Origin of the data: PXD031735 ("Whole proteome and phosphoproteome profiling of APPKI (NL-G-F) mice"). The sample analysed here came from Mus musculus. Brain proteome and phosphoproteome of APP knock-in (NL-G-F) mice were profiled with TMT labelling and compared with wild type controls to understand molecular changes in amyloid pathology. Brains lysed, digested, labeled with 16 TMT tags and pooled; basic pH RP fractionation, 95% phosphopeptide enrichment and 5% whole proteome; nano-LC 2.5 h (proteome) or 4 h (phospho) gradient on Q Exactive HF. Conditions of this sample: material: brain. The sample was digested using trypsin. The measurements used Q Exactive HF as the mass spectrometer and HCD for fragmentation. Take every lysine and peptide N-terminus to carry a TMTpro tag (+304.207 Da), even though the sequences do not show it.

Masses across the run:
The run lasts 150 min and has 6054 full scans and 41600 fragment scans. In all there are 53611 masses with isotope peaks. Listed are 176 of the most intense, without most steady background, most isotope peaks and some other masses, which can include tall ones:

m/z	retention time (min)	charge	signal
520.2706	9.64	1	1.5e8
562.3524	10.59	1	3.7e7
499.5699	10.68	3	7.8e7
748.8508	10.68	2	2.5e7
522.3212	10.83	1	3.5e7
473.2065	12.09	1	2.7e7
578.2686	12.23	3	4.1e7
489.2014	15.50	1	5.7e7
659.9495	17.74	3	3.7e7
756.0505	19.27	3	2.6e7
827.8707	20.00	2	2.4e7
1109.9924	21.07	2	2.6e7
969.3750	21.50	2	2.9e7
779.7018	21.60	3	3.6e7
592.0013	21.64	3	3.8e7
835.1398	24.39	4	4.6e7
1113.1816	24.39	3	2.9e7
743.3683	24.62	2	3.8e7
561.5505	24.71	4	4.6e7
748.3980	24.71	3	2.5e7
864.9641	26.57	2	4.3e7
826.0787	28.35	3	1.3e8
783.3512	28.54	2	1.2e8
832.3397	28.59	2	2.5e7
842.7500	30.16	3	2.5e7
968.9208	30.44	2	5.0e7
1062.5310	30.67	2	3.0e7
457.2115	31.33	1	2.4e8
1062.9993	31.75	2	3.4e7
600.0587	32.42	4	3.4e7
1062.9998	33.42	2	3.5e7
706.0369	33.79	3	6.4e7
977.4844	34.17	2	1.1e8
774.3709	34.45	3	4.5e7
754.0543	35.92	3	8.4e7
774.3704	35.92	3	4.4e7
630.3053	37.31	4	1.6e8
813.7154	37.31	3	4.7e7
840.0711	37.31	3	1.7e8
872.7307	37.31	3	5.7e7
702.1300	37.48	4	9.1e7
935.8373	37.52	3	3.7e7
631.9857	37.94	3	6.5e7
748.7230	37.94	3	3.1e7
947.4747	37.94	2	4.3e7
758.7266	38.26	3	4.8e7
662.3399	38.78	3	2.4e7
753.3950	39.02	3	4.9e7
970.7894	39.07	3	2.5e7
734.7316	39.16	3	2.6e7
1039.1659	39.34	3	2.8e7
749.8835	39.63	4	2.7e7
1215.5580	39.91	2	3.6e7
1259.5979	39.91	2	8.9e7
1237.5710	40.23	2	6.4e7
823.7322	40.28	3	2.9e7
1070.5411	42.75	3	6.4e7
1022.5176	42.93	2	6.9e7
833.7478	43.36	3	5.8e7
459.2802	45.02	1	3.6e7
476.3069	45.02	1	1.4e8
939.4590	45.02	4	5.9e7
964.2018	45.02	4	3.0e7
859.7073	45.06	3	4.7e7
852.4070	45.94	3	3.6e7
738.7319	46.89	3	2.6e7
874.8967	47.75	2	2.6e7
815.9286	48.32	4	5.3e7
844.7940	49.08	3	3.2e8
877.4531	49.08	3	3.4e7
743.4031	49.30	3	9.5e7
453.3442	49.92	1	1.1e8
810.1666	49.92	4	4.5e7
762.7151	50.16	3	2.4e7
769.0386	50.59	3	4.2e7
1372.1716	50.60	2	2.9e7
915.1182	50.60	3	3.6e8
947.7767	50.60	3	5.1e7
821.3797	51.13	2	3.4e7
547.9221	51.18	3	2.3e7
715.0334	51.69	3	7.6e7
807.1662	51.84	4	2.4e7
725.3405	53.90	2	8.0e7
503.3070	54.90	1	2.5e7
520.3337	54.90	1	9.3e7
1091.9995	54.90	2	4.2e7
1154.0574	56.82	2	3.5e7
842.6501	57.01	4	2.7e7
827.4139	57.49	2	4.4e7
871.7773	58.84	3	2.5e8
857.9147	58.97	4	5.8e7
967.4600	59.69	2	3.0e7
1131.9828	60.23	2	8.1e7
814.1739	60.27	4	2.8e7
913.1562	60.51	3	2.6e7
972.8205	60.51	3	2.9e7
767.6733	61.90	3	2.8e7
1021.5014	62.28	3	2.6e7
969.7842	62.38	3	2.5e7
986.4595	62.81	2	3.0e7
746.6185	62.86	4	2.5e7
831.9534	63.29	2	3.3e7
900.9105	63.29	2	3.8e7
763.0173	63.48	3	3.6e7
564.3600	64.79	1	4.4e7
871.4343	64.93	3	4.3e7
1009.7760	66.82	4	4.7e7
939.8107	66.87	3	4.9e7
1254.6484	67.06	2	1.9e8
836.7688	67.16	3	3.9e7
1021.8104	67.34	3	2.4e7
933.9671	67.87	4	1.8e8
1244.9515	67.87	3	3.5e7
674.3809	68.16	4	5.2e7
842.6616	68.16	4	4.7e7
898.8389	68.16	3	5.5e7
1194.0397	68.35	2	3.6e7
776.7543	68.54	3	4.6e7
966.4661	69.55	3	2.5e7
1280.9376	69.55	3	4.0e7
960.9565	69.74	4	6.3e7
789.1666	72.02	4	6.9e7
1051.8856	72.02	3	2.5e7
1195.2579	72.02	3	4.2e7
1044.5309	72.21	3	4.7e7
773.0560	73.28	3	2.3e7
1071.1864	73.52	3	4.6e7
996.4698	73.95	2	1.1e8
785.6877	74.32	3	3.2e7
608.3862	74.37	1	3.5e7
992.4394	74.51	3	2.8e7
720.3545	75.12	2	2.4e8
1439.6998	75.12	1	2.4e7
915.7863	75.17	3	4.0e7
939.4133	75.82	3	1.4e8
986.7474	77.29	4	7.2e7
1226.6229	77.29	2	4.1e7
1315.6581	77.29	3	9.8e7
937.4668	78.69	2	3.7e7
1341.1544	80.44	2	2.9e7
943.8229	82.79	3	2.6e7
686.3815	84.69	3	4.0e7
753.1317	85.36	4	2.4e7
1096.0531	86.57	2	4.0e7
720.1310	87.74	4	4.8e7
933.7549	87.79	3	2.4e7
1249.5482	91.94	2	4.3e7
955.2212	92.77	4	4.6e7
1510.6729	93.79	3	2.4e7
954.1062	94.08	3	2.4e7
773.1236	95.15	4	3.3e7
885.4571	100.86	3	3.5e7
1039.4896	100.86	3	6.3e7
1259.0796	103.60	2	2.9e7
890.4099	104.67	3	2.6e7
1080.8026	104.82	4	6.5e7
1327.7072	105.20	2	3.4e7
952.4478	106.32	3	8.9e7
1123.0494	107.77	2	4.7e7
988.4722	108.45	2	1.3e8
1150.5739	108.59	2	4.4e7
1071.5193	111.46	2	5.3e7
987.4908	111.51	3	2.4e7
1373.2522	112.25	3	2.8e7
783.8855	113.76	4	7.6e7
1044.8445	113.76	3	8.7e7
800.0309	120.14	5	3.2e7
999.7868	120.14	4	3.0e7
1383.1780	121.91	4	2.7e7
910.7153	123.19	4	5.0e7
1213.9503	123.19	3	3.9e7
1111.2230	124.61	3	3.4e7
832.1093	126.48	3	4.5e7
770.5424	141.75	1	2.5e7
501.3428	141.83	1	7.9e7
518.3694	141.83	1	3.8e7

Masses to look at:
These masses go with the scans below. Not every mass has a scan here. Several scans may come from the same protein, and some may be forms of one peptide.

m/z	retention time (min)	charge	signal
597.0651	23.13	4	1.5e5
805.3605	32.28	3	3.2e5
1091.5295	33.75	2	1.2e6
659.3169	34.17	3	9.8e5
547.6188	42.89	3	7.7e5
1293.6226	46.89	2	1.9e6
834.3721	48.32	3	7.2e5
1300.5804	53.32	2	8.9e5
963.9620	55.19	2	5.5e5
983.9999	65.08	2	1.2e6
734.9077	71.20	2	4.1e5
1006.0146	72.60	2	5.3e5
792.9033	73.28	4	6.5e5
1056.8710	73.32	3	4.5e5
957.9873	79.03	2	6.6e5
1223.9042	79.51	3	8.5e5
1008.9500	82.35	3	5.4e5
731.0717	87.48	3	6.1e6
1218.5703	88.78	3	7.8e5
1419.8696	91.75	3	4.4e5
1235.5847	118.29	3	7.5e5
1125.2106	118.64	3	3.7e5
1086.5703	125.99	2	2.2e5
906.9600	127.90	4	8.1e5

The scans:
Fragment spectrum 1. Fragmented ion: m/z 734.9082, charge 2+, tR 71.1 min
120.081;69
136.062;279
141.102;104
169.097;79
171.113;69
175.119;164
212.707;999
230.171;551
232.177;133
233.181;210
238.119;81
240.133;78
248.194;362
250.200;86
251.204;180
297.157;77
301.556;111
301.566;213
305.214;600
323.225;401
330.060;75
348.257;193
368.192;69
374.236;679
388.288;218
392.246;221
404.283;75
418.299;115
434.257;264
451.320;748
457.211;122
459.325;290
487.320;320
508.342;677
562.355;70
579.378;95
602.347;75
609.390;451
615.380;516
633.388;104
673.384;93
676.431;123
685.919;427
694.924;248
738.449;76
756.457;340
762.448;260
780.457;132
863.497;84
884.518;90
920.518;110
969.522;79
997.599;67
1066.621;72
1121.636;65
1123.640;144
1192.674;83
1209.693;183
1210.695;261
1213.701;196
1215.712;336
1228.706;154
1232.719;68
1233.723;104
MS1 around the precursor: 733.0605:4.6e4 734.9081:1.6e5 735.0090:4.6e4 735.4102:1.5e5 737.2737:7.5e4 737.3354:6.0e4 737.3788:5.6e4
Peak assignments: y1 +K = 451.320, y2 +G = 508.342, y3 +T = 609.390, y4 +F = 756.457, y5 +Q = 884.518, y6 +L = 997.599, y4-H2O = 738.449, b2-H3PO4 = 487.320, b3-H3PO4 = 615.380, b4-H3PO4 = 762.448, b5-H3PO4 = 863.497, b6-H3PO4 = 920.518, precursor-H3PO4++ = 685.919, F immonium = 120.081, cleaved tag = 305.214
Candidates:
  S[+79.9663]LQFTGK (near certain)
Protein: SUN domain-containing ossification factor (Suco, Q8C341)

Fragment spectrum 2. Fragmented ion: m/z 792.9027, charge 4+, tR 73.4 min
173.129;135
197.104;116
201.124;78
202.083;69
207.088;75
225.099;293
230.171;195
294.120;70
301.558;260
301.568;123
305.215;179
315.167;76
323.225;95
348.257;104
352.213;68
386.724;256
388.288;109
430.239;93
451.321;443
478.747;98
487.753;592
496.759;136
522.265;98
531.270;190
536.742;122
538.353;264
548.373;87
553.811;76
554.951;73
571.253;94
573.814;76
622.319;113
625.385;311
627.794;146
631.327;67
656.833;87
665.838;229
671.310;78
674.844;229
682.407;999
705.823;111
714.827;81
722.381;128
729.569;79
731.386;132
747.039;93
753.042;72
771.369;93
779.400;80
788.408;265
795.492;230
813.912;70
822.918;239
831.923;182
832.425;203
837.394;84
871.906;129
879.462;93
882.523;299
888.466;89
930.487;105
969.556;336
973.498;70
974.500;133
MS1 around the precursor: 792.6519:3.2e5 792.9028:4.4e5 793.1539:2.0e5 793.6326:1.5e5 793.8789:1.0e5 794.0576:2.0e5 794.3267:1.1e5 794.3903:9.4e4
Peak assignments: y1 +K = 451.321, y2 +S = 538.353, y3 +S = 625.385, y4 +G = 682.407, y5 +I = 795.492, y6 +S = 882.523, y7 +S = 969.556, y8++ +H = 553.811, b3++ +RQN = 352.213, b6++ +S[+79.9663]SD = 536.742, b12++ = 837.394, b4-H3PO4++ = 386.724, b5-H3PO4++ = 430.239, b6-H3PO4 = 974.500, b6-H3PO4++ = 487.753, b7-H3PO4++ = 531.270, b7-H2O++ = 571.253, b8-H2O++ = 627.794, b9-H3PO4++ = 631.327, b9-H2O++ = 671.310, b10-H3PO4++ = 674.844, b10-H2O++ = 714.827, b11-H3PO4++ = 731.386, b11-H2O++ = 771.369, b13-H3PO4++ = 831.923, b13-H2O++ = 871.906, b14-H3PO4++ = 888.466, internal SI-CO = 173.129, internal SH-CO = 197.104, internal SI = 201.124, internal NS = 202.083, internal SH-H2O = 207.088, internal SH = 225.099, internal SLN = 315.167, cleaved tag = 305.215, b13-H3PO4++ isotope = 832.425
Candidates:
  RQNS[+79.9663]SDSISSLNSITSHSSIGSSK with an M+1 precursor (very likely)
  RQNSS[+79.9663]DSISSLNSITSHSSIGSSK with an M+1 precursor (long shot)
These differ only in where the modification sits.
Protein: Neuron navigator 1 (Nav1, Q8CH77)

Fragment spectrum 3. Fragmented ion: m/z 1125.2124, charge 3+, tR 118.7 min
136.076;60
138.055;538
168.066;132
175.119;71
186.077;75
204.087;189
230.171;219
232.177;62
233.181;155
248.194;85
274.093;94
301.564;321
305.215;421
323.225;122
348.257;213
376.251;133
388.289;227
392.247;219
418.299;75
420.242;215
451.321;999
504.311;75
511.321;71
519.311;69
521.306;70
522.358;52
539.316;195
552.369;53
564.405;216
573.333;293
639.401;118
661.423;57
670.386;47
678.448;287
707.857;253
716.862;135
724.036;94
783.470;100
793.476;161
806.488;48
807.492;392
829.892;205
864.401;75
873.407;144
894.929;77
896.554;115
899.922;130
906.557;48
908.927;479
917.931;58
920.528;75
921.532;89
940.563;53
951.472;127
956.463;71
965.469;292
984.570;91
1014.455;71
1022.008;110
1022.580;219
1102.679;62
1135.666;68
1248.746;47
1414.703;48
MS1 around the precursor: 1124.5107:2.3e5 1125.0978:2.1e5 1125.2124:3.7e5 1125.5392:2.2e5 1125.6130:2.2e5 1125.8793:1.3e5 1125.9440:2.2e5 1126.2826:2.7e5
Peak assignments: y1 +K = 451.321, y2 +L = 564.405, y3 +N = 678.448, y4 +D = 793.476, y5 +Q = 921.532, y6 +T = 1022.580, y7 +L = 1135.666, y8 +I = 1248.746, b1 +S = 392.247, b2 +F = 539.316, y3-NH3 = 661.423, b2-H2O = 521.306, b11-H3PO4++ = 716.862, b16-H3PO4++ = 1014.455, a2 = 511.321, cleaved tag = 305.215
Candidates:
  SFPSRS[+79.9663]PSQGDEDS[+79.9663]ALILTQDNLK (toss-up)
  SFPS[+79.9663]RSPSQGDEDS[+79.9663]ALILTQDNLK (long shot)
  SFPSRSPS[+79.9663]QGDEDS[+79.9663]ALILTQDNLK (long shot)
These differ only in where the modification sits.
Protein: Phosphatidylinositol-3-phosphate phosphatase MTMR7 (Mtmr7, Q9Z2C9)

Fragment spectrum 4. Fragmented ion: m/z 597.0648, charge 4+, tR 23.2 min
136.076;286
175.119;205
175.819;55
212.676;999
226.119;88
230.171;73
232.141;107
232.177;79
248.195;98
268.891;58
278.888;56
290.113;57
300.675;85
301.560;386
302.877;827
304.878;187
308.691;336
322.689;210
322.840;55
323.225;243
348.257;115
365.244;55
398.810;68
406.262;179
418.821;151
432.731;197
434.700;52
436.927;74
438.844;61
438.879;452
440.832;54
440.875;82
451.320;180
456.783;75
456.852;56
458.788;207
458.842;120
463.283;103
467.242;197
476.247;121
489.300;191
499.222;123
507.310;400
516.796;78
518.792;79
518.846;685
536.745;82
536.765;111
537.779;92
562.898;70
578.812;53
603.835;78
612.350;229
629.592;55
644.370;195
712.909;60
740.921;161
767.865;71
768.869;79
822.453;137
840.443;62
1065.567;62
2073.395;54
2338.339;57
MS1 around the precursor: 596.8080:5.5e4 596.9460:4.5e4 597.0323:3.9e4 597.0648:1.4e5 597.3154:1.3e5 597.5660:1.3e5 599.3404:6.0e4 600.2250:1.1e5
Peak assignments: y1 +R = 175.119, y2 +G = 232.141, b1 +T = 406.262, b2 +T = 507.310, b3 +H = 644.370, b3++ = 322.689, b5++ +YG = 432.731, b6++ +S = 476.247, y8-H3PO4++ = 612.350, y11-H3PO4++ = 740.921, y12-H3PO4++ = 822.453, b2-H2O = 489.300, b6-H2O++ = 467.242, Y immonium = 136.076
Candidates:
  TTHYGSLPQKS[+79.9663]QHGR (very likely)
Protein: Myelin basic protein (Mbp, P04370)

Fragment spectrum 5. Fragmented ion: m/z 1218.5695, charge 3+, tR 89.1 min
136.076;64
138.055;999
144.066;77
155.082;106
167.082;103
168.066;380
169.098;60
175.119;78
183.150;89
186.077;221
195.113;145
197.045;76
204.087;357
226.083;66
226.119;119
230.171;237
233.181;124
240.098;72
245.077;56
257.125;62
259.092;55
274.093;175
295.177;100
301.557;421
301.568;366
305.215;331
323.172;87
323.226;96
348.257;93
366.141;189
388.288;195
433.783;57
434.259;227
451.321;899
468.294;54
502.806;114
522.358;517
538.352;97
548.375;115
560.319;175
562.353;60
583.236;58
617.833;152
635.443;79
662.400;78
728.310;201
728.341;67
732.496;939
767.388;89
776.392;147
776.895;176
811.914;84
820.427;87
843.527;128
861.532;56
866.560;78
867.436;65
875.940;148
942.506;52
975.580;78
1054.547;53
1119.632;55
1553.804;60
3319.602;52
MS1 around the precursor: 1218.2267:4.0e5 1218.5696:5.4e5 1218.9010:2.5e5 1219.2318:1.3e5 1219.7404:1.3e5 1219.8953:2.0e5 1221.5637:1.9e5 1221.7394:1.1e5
Peak assignments: y1 +K = 451.321, y2 +A = 522.358, y3 +L = 635.443, y4 +P = 732.496, y5 +E = 861.532, y6 +N = 975.580, b1 +E = 434.259, b2 +K = 866.560, b2++ = 433.783, y5-H2O = 843.527, b3-H3PO4++ = 468.294, cleaved tag = 305.215
Candidates:
  EKS[+79.9663]S[+79.9663]DDTTDAQMDEQDLNEPLAK with an M+1 precursor (toss-up)
  EKS[+79.9663]SDDT[+79.9663]TDAQMDEQDLNEPLAK with an M+1 precursor (long shot)
  EKS[+79.9663]SDDTT[+79.9663]DAQMDEQDLNEPLAK with an M+1 precursor (long shot)
These differ only in where the modification sits.
Protein: Sarcolemmal membrane-associated protein (Slmap, Q3URD3), if the peptide is right

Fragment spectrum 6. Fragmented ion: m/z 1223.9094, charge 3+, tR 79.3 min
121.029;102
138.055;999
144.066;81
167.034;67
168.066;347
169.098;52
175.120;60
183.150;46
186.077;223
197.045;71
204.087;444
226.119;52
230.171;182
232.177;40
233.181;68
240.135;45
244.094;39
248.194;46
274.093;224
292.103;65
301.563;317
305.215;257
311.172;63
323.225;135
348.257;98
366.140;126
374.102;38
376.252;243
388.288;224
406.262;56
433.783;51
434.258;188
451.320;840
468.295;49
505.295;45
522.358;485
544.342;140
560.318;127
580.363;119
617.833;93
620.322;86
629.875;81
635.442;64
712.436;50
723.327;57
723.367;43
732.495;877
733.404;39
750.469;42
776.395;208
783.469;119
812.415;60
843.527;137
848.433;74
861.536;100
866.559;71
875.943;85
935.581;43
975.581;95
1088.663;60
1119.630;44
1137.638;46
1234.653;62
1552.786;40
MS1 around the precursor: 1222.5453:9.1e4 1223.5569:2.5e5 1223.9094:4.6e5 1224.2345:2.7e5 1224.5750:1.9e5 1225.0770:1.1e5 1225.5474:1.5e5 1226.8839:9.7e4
Peak assignments: y1 +K = 451.320, y2 +A = 522.358, y3 +L = 635.442, y4 +P = 732.495, y5 +E = 861.536, y6 +N = 975.581, y7 +L = 1088.663, b1 +E = 434.258, b2 +K = 866.559, b2++ = 433.783, y5-H2O = 843.527, b3-H3PO4 = 935.581, b3-H3PO4++ = 468.295, b5-H3PO4 = 1137.638, a1 = 406.262, cleaved tag = 305.215
Candidates:
  EKS[+79.9663]SDDT[+79.9663]TDAQM[+15.9949]DEQDLNEPLAK with an M+1 precursor (toss-up)
  EKS[+79.9663]SDDTT[+79.9663]DAQM[+15.9949]DEQDLNEPLAK with an M+1 precursor (long shot)
  EKS[+79.9663]S[+79.9663]DDTTDAQM[+15.9949]DEQDLNEPLAK with an M+1 precursor (long shot)
These differ only in where the modification sits.
Protein: Sarcolemmal membrane-associated protein (Slmap, Q3URD3), if the peptide is right

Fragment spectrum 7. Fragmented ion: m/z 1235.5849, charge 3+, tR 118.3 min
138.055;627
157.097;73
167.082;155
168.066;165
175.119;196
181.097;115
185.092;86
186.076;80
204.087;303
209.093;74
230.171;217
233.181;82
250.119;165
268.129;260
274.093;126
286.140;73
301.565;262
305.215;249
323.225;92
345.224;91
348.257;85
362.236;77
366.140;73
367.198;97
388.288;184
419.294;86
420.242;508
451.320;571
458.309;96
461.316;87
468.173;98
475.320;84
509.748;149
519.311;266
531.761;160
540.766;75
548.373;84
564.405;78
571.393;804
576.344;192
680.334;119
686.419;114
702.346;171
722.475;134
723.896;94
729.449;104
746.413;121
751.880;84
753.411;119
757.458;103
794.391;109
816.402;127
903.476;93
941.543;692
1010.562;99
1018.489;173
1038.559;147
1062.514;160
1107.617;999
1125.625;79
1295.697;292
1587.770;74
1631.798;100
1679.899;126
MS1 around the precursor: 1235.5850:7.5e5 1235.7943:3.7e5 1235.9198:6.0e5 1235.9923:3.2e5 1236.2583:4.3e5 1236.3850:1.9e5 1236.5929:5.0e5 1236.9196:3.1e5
Peak assignments: y1 +R = 175.119, y3 +GL = 345.224, y4 +L = 458.309, y5 +L = 571.393, y6 +D = 686.419, y7 +A = 757.458, y9 +PS = 941.543, b1 +R = 461.316, b2 +D = 576.344, y10-H3PO4 = 1010.562, y11-H3PO4 = 1107.617, y13-H3PO4 = 1295.697, y17-H3PO4 = 1679.899, b4-H3PO4 = 746.413, b7-H3PO4 = 1062.514, b7-H3PO4++ = 531.761, b11-H3PO4++ = 702.346, b12-H3PO4++ = 751.880, b13-H3PO4 = 1631.798, b13-H3PO4++ = 816.402, internal GV = 157.097, internal PS-H2O = 167.082, internal PS = 185.092, internal GVE-H2O = 268.129, internal GVE = 286.140, cleaved tag = 305.215
Candidates:
  RDTS[+79.9663]SNDINGGVEPTPSTVSTPS[+79.9663]PSADLLGLR (toss-up)
  RDTSS[+79.9663]NDINGGVEPTPSTVSTPS[+79.9663]PSADLLGLR (long shot)
  RDT[+79.9663]SSNDINGGVEPTPSTVSTPS[+79.9663]PSADLLGLR (long shot)
These differ only in where the modification sits.
Protein: AP-2 complex subunit alpha-1 (Ap2a1, P17426)

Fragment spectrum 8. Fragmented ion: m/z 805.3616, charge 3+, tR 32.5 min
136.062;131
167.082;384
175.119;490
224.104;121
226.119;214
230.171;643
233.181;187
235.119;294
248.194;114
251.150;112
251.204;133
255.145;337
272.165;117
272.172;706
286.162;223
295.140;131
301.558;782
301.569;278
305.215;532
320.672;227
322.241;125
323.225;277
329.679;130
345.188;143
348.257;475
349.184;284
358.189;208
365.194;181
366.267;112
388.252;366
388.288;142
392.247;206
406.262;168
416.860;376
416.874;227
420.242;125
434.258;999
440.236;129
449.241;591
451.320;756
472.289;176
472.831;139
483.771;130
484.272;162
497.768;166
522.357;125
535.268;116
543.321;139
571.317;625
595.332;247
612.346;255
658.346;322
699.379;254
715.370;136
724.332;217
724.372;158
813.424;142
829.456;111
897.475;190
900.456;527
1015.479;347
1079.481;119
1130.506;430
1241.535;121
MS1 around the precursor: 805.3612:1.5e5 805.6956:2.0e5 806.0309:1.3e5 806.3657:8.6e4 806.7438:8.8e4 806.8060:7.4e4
Peak assignments: y1 +R = 175.119, y2 +P = 272.172, y4 +SI = 472.289, y10 = 1079.481, b1 +E = 434.258, b2 +H = 571.317, b2++ = 286.162, b3 +S = 658.346, b3++ = 329.679, b4 +G = 715.370, b4++ = 358.189, y2-NH3 = 255.145, y6-CH4SO = 612.346, y7-CH4SO = 699.379, y8-CH4SO = 813.424, y9-CH4SO = 900.456, y10-CH4SO = 1015.479, y11-CH4SO = 1130.506, b3-H2O++ = 320.672, b4-H2O++ = 349.184, b6-H3PO4 = 897.475, b6-H3PO4++ = 449.241, b7-H3PO4++ = 497.768, a1 = 406.262, a2 = 543.321, cleaved tag = 305.215
Candidates:
  EHSGLS[+79.9663]PQDDSNSGM[+15.9949]SIPR (near certain)
Protein: Nuclear receptor coactivator 1 (Ncoa1, P70365)

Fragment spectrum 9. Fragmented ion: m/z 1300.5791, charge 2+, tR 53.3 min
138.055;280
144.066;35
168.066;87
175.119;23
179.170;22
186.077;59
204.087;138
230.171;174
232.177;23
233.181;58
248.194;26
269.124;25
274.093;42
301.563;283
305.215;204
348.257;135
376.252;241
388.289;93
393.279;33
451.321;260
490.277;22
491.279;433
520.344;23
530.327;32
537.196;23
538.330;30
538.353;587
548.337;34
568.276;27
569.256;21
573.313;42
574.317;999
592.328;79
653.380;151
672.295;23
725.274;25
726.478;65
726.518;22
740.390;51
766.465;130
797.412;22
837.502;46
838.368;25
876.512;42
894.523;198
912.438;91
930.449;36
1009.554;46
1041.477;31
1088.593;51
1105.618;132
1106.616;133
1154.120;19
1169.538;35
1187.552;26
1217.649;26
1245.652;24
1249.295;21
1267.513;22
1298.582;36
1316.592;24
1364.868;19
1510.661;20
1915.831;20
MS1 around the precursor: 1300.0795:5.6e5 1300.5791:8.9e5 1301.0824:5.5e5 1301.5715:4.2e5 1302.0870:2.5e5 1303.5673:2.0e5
Peak assignments: y1 +K = 451.321, y2 +S = 538.353, y3 +D = 653.380, y4 +L = 766.465, y5 +A = 837.502, y6 +G = 894.523, y7 +N[+0.9840] = 1009.554, b1 +A = 376.252, b2 +D = 491.279, b3 +T[+79.9663] = 672.295, y2-H2O = 520.344, y6-H2O = 876.512, y8-H2O = 1088.593, b3-H3PO4 = 574.317, b5-H3PO4 = 838.368, b9-H3PO4 = 1267.513, a1 = 348.257, internal PN[+0.9840]GALD = 569.256, cleaved tag = 305.215
Candidates:
  ADT[+79.9663]PS[+79.9663]GDEQEPN[+0.9840]GALDSK (likely)
  ADT[+79.9663]PS[+79.9663]GDEQEPNGALDSK with an M+1 precursor (long shot)
Deamidation and a 13C precursor both add about 1 Da.
Protein: SRSF protein kinase 1 (Srpk1, O70551)

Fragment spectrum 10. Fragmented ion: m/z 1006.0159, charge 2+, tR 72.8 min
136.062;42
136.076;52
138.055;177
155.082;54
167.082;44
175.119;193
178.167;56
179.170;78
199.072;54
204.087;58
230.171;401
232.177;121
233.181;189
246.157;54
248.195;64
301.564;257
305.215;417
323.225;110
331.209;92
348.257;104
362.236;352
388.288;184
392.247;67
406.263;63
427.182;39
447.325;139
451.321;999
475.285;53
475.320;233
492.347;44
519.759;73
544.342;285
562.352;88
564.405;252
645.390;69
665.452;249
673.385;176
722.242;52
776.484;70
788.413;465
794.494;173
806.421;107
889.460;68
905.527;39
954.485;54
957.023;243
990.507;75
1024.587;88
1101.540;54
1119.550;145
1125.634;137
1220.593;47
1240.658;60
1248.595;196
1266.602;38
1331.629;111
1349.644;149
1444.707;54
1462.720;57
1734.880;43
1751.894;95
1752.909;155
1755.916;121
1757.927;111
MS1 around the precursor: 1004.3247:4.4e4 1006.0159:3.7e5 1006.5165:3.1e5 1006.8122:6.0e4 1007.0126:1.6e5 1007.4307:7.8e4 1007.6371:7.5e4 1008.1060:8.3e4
Peak assignments: y1 +K = 451.321, y2 +L = 564.405, y3 +T = 665.452, y4 +E = 794.494, y6 +TE = 1024.587, y7 +T = 1125.634, y8 +D = 1240.658, b1 +G = 362.236, b2 +L = 475.320, y4-H2O = 776.484, y5-H2O = 905.527, b3-H3PO4 = 544.342, b4-H3PO4 = 673.385, b5-H3PO4 = 788.413, b6-H3PO4 = 889.460, b7-H3PO4 = 990.507, b8-H3PO4 = 1119.550, b9-H3PO4 = 1248.595, b10-H3PO4 = 1349.644, b11-H3PO4 = 1462.720, a2 = 447.325, precursor-H3PO4++ = 957.023, cleaved tag = 305.215
Candidates:
  GLS[+79.9663]EDTTEETLK (near certain)
Protein: Nucleolin (Ncl, P09405)

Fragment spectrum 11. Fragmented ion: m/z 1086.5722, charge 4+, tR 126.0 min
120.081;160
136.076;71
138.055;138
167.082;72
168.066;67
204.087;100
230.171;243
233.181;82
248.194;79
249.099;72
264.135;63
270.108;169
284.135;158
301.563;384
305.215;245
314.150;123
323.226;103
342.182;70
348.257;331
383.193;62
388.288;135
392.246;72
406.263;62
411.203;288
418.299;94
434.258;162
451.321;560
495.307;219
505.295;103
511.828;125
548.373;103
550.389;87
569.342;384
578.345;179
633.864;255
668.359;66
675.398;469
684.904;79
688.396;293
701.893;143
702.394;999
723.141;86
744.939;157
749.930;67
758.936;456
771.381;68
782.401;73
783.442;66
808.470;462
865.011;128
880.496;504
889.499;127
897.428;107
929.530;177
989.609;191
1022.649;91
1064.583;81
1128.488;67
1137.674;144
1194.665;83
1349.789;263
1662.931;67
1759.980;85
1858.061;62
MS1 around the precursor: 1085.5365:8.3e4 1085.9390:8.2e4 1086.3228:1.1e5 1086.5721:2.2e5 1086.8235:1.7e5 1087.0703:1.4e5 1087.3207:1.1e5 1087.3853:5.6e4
Peak assignments: y1 +K = 451.321, y2 +V = 550.389, y6 = 989.609, y6++ = 495.307, b4 = 1022.649, b4++ = 511.828, b5 +D = 1137.674, b5++ = 569.342, b6++ +E = 633.864, b7++ +H = 702.394, b8++ +I = 758.936, b9++ +V = 808.470, b10++ +L = 865.011, b11 +E = 1858.061, b11++ = 929.530, y8-H3PO4++ = 578.345, y10-H3PO4 = 1349.789, y10-H3PO4++ = 675.398, b8-H2O++ = 749.930, internal PGD = 270.108, internal FPP = 342.182, internal PGDL = 383.193, F immonium = 120.081, cleaved tag = 305.215
Candidates:
  GIKDDEHIVLEPGDLFPPFS[+79.9663]PPPS[+79.9663]PRGEVK with an M+1 precursor (very likely)
Protein: Transmembrane protein 94 (Tmem94, Q7TSH8)

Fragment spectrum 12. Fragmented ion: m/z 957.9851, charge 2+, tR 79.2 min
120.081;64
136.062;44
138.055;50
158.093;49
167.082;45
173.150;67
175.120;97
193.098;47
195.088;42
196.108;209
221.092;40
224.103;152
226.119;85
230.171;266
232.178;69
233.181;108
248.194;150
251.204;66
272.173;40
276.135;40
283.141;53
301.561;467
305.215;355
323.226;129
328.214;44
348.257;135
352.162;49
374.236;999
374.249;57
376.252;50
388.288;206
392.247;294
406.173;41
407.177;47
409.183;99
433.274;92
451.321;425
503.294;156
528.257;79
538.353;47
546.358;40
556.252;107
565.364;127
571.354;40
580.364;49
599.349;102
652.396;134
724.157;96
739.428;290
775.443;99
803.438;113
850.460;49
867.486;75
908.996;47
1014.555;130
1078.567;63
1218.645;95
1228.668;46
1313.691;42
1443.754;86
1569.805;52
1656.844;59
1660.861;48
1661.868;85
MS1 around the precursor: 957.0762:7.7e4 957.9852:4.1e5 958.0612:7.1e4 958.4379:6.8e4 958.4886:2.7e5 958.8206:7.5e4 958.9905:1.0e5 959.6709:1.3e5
Peak assignments: y1 +K = 451.321, y2 +N = 565.364, y3 +S = 652.396, y4 +S = 739.428, y5 +Q = 867.486, y6 +F = 1014.555, y8 +GF = 1218.645, y10 +PQ = 1443.754, y5-NH3 = 850.460, b3-H3PO4 = 599.349, b5-H3PO4 = 803.438, b7-H3PO4 = 1078.567, precursor-H3PO4++ = 908.996, internal PQG = 283.141, F immonium = 120.081, cleaved tag = 305.215
Candidates:
  S[+79.9663]PQGFFQSSNK (near certain)
Protein: Transcriptional repressor NF-X1 (Nfx1, B1AY10)

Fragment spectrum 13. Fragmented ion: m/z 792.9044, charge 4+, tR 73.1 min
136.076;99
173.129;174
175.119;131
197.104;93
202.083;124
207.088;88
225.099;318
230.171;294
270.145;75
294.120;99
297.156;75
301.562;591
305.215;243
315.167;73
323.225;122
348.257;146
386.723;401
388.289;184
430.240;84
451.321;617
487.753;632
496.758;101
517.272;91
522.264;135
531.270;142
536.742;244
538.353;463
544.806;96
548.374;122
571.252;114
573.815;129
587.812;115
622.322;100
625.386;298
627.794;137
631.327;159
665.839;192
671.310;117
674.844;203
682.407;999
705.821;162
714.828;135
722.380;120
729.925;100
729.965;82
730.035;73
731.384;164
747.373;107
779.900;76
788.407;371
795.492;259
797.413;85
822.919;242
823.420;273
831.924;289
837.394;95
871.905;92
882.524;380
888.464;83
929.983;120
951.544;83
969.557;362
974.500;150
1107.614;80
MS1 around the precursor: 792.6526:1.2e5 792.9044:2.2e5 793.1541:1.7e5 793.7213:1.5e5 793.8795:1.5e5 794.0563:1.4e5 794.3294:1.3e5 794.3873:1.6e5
Peak assignments: y1 +K = 451.321, y2 +S = 538.353, y3 +S = 625.386, y4 +G = 682.407, y5 +I = 795.492, y6 +S = 882.524, y7 +S = 969.557, b6++ = 536.742, b12++ = 837.394, y7-H2O = 951.544, y8-H2O++ = 544.806, b4-H3PO4++ = 386.723, b5-H3PO4++ = 430.240, b6-H3PO4 = 974.500, b6-H3PO4++ = 487.753, b7-H3PO4++ = 531.270, b7-H2O++ = 571.252, b8-H3PO4++ = 587.812, b8-H2O++ = 627.794, b9-H3PO4++ = 631.327, b9-H2O++ = 671.310, b10-H3PO4++ = 674.844, b10-H2O++ = 714.828, b11-H3PO4++ = 731.384, b13-H3PO4++ = 831.924, b13-H2O++ = 871.905, b14-H3PO4++ = 888.464, internal SH-CO = 197.104, internal NS = 202.083, internal SH-H2O = 207.088, internal SH = 225.099, internal SLN-H2O = 297.156, internal SLN = 315.167, cleaved tag = 305.215
Candidates:
  RQNS[+79.9663]SDSISSLNSITSHSSIGSSK with an M+1 precursor (very likely)
  RQNSS[+79.9663]DSISSLNSITSHSSIGSSK with an M+1 precursor (long shot)
These differ only in where the modification sits.
Protein: Neuron navigator 1 (Nav1, Q8CH77)

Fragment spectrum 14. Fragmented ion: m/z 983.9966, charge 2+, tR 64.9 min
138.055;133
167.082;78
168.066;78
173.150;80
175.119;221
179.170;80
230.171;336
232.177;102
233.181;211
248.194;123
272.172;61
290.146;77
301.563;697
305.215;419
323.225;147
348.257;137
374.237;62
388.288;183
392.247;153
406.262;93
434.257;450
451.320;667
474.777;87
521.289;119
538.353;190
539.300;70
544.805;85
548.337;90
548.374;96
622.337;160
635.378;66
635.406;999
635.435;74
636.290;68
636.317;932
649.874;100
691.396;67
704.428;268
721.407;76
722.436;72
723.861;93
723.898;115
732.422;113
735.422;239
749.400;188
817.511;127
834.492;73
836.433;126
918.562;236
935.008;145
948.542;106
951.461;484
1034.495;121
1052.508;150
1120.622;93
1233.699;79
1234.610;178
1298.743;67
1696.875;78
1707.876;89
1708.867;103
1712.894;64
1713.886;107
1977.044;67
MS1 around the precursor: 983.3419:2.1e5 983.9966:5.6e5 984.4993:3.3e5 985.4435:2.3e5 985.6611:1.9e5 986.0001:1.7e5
Peak assignments: y1 +K = 451.320, y2 +S = 538.353, y3 +P = 635.406, y10++ = 723.861, b1 +E = 434.257, b2 +S = 521.289, b3 +D = 636.317, b4 +L = 749.400, b5 +S = 836.433, b6 +D = 951.461, b7 +T = 1052.508, y4-H3PO4 = 704.428, y5-H3PO4 = 817.511, y6-H3PO4 = 918.562, y8-H3PO4 = 1120.622, y9-H3PO4 = 1233.699, b7-H2O = 1034.495, b9-H3PO4 = 1234.610, a1 = 406.262, a4 = 721.407, precursor-H3PO4++ = 935.008, cleaved tag = 305.215
Candidates:
  ESDLSDTLS[+79.9663]PSK (near certain)
Protein: Sarcolemmal membrane-associated protein (Slmap, Q3URD3)

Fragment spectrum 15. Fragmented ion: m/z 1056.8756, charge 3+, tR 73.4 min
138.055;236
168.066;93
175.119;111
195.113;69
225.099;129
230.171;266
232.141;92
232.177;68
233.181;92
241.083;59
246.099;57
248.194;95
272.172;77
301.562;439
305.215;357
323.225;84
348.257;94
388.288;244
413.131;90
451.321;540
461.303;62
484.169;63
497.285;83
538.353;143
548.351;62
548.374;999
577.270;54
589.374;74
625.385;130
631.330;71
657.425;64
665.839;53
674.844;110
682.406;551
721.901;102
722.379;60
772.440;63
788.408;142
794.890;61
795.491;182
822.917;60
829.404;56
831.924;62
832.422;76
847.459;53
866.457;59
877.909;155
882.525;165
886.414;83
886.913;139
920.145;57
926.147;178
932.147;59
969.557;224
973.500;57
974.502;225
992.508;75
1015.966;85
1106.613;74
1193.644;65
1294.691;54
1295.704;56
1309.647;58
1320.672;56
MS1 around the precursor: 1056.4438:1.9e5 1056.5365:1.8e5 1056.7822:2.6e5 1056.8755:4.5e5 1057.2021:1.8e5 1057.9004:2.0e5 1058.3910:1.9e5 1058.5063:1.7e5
Peak assignments: y1 +K = 451.321, y2 +S = 538.353, y3 +S = 625.385, y4 +G = 682.406, y5 +I = 795.491, y6 +S = 882.525, y7 +S = 969.557, y8 +H = 1106.613, y9 +S = 1193.644, y10 +T = 1294.691, b2 +RQ = 589.374, b6 = 992.508, b4-H2O = 772.440, b6-H2O = 974.502, b9-H3PO4++ = 631.330, b10-H3PO4++ = 674.844, b12-H3PO4++ = 788.408, b13-H3PO4++ = 831.924, cleaved tag = 305.215, b13-H3PO4++ isotope = 832.422, y10 isotope = 1295.704
Candidates:
  RQNSSDS[+79.9663]ISSLNSITSHSSIGSSK with an M+1 precursor (toss-up)
  RQNSSDSIS[+79.9663]SLNSITSHSSIGSSK with an M+1 precursor (long shot)
  RQNS[+79.9663]SDSISSLNSITSHSSIGSSK with an M+1 precursor (long shot)
  RQNSS[+79.9663]DSISSLNSITSHSSIGSSK with an M+1 precursor (long shot)
These differ only in where the modification sits.
Protein: Neuron navigator 1 (Nav1, Q8CH77)

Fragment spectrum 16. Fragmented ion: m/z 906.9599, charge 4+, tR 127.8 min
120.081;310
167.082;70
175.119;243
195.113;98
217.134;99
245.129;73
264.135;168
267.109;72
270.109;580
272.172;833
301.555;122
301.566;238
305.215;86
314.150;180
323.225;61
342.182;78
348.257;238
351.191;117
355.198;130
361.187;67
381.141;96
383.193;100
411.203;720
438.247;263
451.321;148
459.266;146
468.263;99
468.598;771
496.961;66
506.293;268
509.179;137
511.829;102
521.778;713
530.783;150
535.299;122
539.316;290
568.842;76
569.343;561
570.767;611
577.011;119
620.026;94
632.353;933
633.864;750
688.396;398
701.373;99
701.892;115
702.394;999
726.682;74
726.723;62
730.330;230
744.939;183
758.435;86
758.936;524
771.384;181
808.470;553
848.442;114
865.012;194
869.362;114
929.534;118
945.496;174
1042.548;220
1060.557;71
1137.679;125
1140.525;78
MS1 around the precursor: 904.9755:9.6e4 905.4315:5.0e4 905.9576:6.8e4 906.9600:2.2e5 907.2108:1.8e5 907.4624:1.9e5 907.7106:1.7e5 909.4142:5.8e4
Peak assignments: y1 +R = 175.119, y2 +P = 272.172, y6 = 730.330, b4++ = 511.829, b5 +D = 1137.679, b5++ = 569.343, b6++ +E = 633.864, b7++ +H = 702.394, b7+++ = 468.598, b8++ +I = 758.936, b8+++ = 506.293, b9++ +V = 808.470, b9+++ = 539.316, b10++ +L = 865.012, b10+++ = 577.011, b11++ +E = 929.534, b11+++ = 620.026, y4-H3PO4 = 438.247, y5-H3PO4 = 535.299, y6-H3PO4 = 632.353, y10-H3PO4 = 1140.525, y10-H3PO4++ = 570.767, internal PP = 195.113, internal FP-CO = 217.134, internal FP = 245.129, internal EH = 267.109, internal PGD = 270.109, internal FPP = 342.182, internal PGDL = 383.193, internal PPFS[+79.9663] = 509.179, F immonium = 120.081, cleaved tag = 305.215
Candidates:
  GIKDDEHIVLEPGDLFPPFS[+79.9663]PPPS[+79.9663]PR (near certain)
Protein: Transmembrane protein 94 (Tmem94, Q7TSH8)

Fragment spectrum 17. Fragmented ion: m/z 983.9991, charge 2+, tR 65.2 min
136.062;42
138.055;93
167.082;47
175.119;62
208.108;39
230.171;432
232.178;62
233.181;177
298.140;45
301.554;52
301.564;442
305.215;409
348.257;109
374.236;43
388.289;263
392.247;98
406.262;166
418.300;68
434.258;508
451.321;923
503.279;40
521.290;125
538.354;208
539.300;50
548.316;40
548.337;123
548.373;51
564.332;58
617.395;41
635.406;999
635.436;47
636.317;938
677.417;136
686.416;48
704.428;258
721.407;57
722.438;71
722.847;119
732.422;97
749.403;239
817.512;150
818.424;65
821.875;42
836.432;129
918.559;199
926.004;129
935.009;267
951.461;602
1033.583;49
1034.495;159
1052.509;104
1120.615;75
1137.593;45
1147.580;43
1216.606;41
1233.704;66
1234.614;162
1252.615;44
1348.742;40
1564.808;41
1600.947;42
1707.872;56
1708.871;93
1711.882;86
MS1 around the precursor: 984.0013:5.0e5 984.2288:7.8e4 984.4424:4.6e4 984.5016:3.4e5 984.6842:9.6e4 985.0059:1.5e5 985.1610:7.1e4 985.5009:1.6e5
Same precursor as scan 14 and at about the same time. The peaks in common include scan 14's b3, b4, b5, b6, b7, y1, y2 and y3.
Peak assignments: y1 +K = 451.321, y2 +S = 538.354, y3 +P = 635.406, b1 +E = 434.258, b2 +S = 521.290, b3 +D = 636.317, b4 +L = 749.403, b5 +S = 836.432, b6 +D = 951.461, b7 +T = 1052.509, y3-H2O = 617.395, y4-H3PO4 = 704.428, y5-H3PO4 = 817.512, y6-H3PO4 = 918.559, y7-H3PO4 = 1033.583, y8-H3PO4 = 1120.615, y9-H3PO4 = 1233.704, y10-H3PO4 = 1348.742, b2-H2O = 503.279, b5-H2O = 818.424, b7-H2O = 1034.495, b8-H2O = 1147.580, b9-H3PO4 = 1234.614, a1 = 406.262, a4 = 721.407, precursor-H3PO4++ = 935.009, cleaved tag = 305.215
Candidates:
  ESDLSDTLS[+79.9663]PSK (near certain)
Protein: Sarcolemmal membrane-associated protein (Slmap, Q3URD3)

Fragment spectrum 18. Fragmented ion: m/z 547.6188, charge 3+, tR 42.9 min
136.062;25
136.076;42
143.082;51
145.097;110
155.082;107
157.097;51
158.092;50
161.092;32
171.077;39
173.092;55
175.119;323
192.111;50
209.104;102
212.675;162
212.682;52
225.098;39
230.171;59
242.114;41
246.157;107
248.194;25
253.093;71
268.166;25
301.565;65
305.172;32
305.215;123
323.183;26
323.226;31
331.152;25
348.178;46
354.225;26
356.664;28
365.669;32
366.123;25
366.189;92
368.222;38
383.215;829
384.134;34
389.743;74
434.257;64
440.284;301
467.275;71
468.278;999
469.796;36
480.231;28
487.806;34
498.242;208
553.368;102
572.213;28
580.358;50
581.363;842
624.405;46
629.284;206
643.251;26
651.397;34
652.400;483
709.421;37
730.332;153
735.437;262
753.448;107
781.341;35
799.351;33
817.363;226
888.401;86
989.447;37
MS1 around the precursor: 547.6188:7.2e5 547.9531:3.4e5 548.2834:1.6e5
Peak assignments: y1 +R = 175.119, y2 +A = 246.157, y3 +H = 383.215, y3++ = 192.111, y4 +D = 498.242, y5 +M = 629.284, y6 +T = 730.332, y6++ = 365.669, y7 +S = 817.363, y8 +A = 888.401, y9 +T = 989.447, b1 +Y = 468.278, b2 +L = 581.363, b3 +A = 652.400, b4 +T = 753.448, y1-NH3 = 158.092, y3-NH3 = 366.189, y4-H2O = 480.231, y6-H2O++ = 356.664, y7-H2O = 799.351, b4-H2O = 735.437, a1 = 440.284, a2 = 553.368, a3 = 624.405, internal AT-CO = 145.097, internal AT-H2O = 155.082, internal AT = 173.092, internal HA = 209.104, internal DH-CO = 225.098, internal DH = 253.093, internal MDH = 384.134, Y immonium = 136.076, cleaved tag = 305.215
Candidates:
  YLATASTMDHAR (near certain)
Protein: Myelin basic protein (Mbp, P04370)

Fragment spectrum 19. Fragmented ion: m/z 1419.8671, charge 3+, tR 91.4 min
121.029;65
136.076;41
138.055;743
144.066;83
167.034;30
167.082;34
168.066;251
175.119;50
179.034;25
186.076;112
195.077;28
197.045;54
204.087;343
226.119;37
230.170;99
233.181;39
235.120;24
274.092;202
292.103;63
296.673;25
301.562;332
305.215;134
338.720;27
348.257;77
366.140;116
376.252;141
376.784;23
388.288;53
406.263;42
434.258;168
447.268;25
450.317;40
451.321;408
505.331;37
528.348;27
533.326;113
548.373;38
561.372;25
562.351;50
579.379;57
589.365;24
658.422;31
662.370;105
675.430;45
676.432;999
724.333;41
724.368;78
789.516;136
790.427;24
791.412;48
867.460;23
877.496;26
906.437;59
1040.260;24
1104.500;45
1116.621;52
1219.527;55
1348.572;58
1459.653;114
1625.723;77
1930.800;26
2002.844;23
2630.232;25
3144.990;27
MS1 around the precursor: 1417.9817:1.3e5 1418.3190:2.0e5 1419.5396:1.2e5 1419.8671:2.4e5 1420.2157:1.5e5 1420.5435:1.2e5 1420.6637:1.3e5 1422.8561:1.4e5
Peak assignments: y1 +K = 451.321, y2 +Q = 579.379, y3 +P = 676.432, y3++ = 338.720, y4 +I = 789.516, b1 +E = 434.258, b2 +V = 533.326, b3 +E = 662.370, b4 +E = 791.412, b5 +D = 906.437, y2-H2O = 561.372, y2-NH3 = 562.351, y3-H2O = 658.422, b7-H3PO4 = 1104.500, b8-H3PO4 = 1219.527, b9-H3PO4 = 1348.572, a1 = 406.263, a2 = 505.331, cleaved tag = 305.215
Candidates:
  EVEEDS[+79.9663]EDEEM[+15.9949]S[+79.9663]EDEDDS[+79.9663]S[+79.9663]GEEEVVIPQK (very likely)
Protein: Nucleolin (Ncl, P09405)

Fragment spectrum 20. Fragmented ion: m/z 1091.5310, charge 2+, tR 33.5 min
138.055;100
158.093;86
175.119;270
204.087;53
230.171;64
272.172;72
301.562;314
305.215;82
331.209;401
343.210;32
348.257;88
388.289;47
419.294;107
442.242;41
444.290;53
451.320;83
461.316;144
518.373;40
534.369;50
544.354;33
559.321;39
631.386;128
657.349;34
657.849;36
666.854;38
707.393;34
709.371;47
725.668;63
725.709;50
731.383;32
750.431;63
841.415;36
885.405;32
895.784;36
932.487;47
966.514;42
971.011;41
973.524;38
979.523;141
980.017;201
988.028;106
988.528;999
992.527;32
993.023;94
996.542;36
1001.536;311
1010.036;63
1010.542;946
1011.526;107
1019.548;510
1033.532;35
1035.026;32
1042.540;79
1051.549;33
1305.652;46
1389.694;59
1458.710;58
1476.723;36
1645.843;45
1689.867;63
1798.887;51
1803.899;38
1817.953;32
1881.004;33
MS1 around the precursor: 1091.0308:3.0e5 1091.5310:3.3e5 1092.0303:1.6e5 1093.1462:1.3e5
Peak assignments: y1 +R = 175.119, y3 +GV = 331.209, y5 +VE = 559.321, y12 = 1305.652, b1 +R = 461.316, y1-NH3 = 158.093, y4-H2O = 442.242, b2-H2O = 544.354, b3-H3PO4 = 631.386, a2 = 534.369, cleaved tag = 305.215
Candidates:
  RTS[+79.9663]M[+15.9949]GGTQQQFVEGVR with an M+1 precursor (toss-up)
  RT[+79.9663]SM[+15.9949]GGTQQQFVEGVR with an M+1 precursor (long shot)
These differ only in where the modification sits.
Protein: Catenin beta-1 (Ctnnb1, Q02248)

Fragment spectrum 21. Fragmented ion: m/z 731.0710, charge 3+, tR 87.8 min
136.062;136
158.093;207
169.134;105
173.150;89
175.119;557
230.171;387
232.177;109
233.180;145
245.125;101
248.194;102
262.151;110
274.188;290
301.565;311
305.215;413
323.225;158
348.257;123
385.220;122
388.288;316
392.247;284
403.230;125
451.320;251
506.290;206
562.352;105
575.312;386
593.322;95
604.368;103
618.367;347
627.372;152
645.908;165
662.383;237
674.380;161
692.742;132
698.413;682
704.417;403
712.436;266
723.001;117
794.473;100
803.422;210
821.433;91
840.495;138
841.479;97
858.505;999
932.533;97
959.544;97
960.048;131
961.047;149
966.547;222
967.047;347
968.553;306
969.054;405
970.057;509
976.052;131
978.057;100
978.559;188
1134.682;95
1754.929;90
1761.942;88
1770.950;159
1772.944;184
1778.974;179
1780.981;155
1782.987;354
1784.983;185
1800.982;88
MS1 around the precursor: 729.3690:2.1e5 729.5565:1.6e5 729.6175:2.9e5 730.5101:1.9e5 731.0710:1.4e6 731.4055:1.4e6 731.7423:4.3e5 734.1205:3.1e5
Peak assignments: y1 +R = 175.119, y2 +S = 262.151, y6 = 662.383, y8 +PV = 858.505, y9++ +K = 645.908, b1 +S = 392.247, b2 +N = 506.290, y1-NH3 = 158.093, y2-NH3 = 245.125, y8-H2O = 840.495, y8-NH3 = 841.479, y12-H3PO4++ = 794.473, b3-H3PO4 = 575.312, b4-H3PO4 = 674.380, b5-H3PO4 = 803.422, b6-H3PO4++ = 618.367, precursor-H3PO4+++ = 698.413, cleaved tag = 305.215
Candidates:
  SNS[+79.9663]VEKPVSSLLSR (near certain)
Protein: Ena/VASP-like protein (Evl, P70429)

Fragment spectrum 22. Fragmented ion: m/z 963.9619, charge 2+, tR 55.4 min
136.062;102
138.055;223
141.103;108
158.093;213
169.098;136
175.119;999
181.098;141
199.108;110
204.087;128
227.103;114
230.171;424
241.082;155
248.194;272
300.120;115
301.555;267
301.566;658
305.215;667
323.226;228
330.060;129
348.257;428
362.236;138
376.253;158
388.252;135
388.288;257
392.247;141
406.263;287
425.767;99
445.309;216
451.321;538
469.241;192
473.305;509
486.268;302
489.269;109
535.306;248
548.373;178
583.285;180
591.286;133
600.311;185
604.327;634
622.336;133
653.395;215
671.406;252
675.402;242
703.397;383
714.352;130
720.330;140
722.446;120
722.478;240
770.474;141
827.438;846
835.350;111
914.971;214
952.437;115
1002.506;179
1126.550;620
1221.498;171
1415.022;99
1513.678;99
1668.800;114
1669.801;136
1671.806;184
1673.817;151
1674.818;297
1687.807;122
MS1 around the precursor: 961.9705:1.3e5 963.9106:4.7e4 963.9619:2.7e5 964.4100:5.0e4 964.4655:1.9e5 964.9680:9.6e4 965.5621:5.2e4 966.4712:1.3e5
Peak assignments: y1 +R = 175.119, y4 +PVD = 486.268, y5 +N = 600.311, y6 +N = 714.352, y7 +I = 827.438, y10 +PSD = 1126.550, b1 +T = 406.263, b2 +E = 535.306, y1-NH3 = 158.093, y4-NH3 = 469.241, y5-NH3 = 583.285, b3-H3PO4 = 604.327, b4-H3PO4 = 703.397, b7-H3PO4 = 1002.506, precursor-H3PO4++ = 914.971, internal PSD = 300.120, cleaved tag = 305.215
Candidates:
  TES[+79.9663]VPSDINNPVDR (near certain)
Protein: Kinase suppressor of Ras 1 (Ksr1, Q61097)

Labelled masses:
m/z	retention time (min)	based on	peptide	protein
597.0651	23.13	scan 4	TTHYGSLPQKS[+79.9663]QHGR	Mbp
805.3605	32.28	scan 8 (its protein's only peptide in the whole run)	EHSGLS[+79.9663]PQDDSNSGM[+15.9949]SIPR	Ncoa1 (rests on one peptide)
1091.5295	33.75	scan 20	RTS[+79.9663]M[+15.9949]GGTQQQFVEGVR with an M+1 precursor (site uncertain)	Ctnnb1
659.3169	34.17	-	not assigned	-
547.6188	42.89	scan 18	YLATASTMDHAR	Mbp
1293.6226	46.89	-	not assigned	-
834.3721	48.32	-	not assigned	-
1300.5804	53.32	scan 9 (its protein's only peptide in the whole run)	ADT[+79.9663]PS[+79.9663]GDEQEPN[+0.9840]GALDSK (uncertain)	Srpk1 (rests on one peptide)
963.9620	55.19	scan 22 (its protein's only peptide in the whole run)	TES[+79.9663]VPSDINNPVDR	Ksr1 (rests on one peptide)
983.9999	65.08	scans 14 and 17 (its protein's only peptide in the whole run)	ESDLSDTLS[+79.9663]PSK	Slmap (rests on one peptide)
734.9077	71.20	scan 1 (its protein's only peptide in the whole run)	S[+79.9663]LQFTGK	Suco (rests on one peptide)
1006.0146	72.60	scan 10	GLS[+79.9663]EDTTEETLK	Ncl
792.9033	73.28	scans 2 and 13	RQNS[+79.9663]SDSISSLNSITSHSSIGSSK with an M+1 precursor (site uncertain)	Nav1
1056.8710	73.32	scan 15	RQNSSDS[+79.9663]ISSLNSITSHSSIGSSK with an M+1 precursor (site uncertain)	Nav1
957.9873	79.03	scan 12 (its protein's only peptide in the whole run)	S[+79.9663]PQGFFQSSNK	Nfx1 (rests on one peptide)
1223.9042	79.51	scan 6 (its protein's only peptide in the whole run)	EKS[+79.9663]SDDT[+79.9663]TDAQM[+15.9949]DEQDLNEPLAK with an M+1 precursor (only a guess)	Slmap, if the peptide is right (rests on one peptide)
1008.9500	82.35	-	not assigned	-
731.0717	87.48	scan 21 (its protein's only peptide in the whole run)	SNS[+79.9663]VEKPVSSLLSR	Evl (rests on one peptide)
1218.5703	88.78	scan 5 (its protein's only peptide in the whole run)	EKS[+79.9663]S[+79.9663]DDTTDAQMDEQDLNEPLAK with an M+1 precursor (only a guess)	Slmap, if the peptide is right (rests on one peptide)
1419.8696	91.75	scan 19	EVEEDS[+79.9663]EDEEM[+15.9949]S[+79.9663]EDEDDS[+79.9663]S[+79.9663]GEEEVVIPQK	Ncl
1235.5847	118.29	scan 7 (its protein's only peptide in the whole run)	RDTS[+79.9663]SNDINGGVEPTPSTVSTPS[+79.9663]PSADLLGLR (site uncertain)	Ap2a1 (rests on one peptide)
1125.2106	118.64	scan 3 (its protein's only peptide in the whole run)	SFPSRS[+79.9663]PSQGDEDS[+79.9663]ALILTQDNLK (site uncertain)	Mtmr7 (rests on one peptide)
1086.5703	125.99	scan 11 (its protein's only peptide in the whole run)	GIKDDEHIVLEPGDLFPPFS[+79.9663]PPPS[+79.9663]PRGEVK with an M+1 precursor	Tmem94 (rests on one peptide)
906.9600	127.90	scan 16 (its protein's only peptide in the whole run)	GIKDDEHIVLEPGDLFPPFS[+79.9663]PPPS[+79.9663]PR	Tmem94 (rests on one peptide)

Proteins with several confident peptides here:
- Scans 4 and 18: 2 peptides of Myelin basic protein (Mbp, P04370). These scans cover residues 146-157 and 196-210 of its 250 residues.
- Scans 10 and 19: 2 peptides of Nucleolin (Ncl, P09405). These scans cover residues 23-51 and 575-586 of its 707 residues.
- Scans 11 and 16: 2 peptides of Transmembrane protein 94 (Tmem94, Q7TSH8). These scans cover residues 202-231 of its 1360 residues.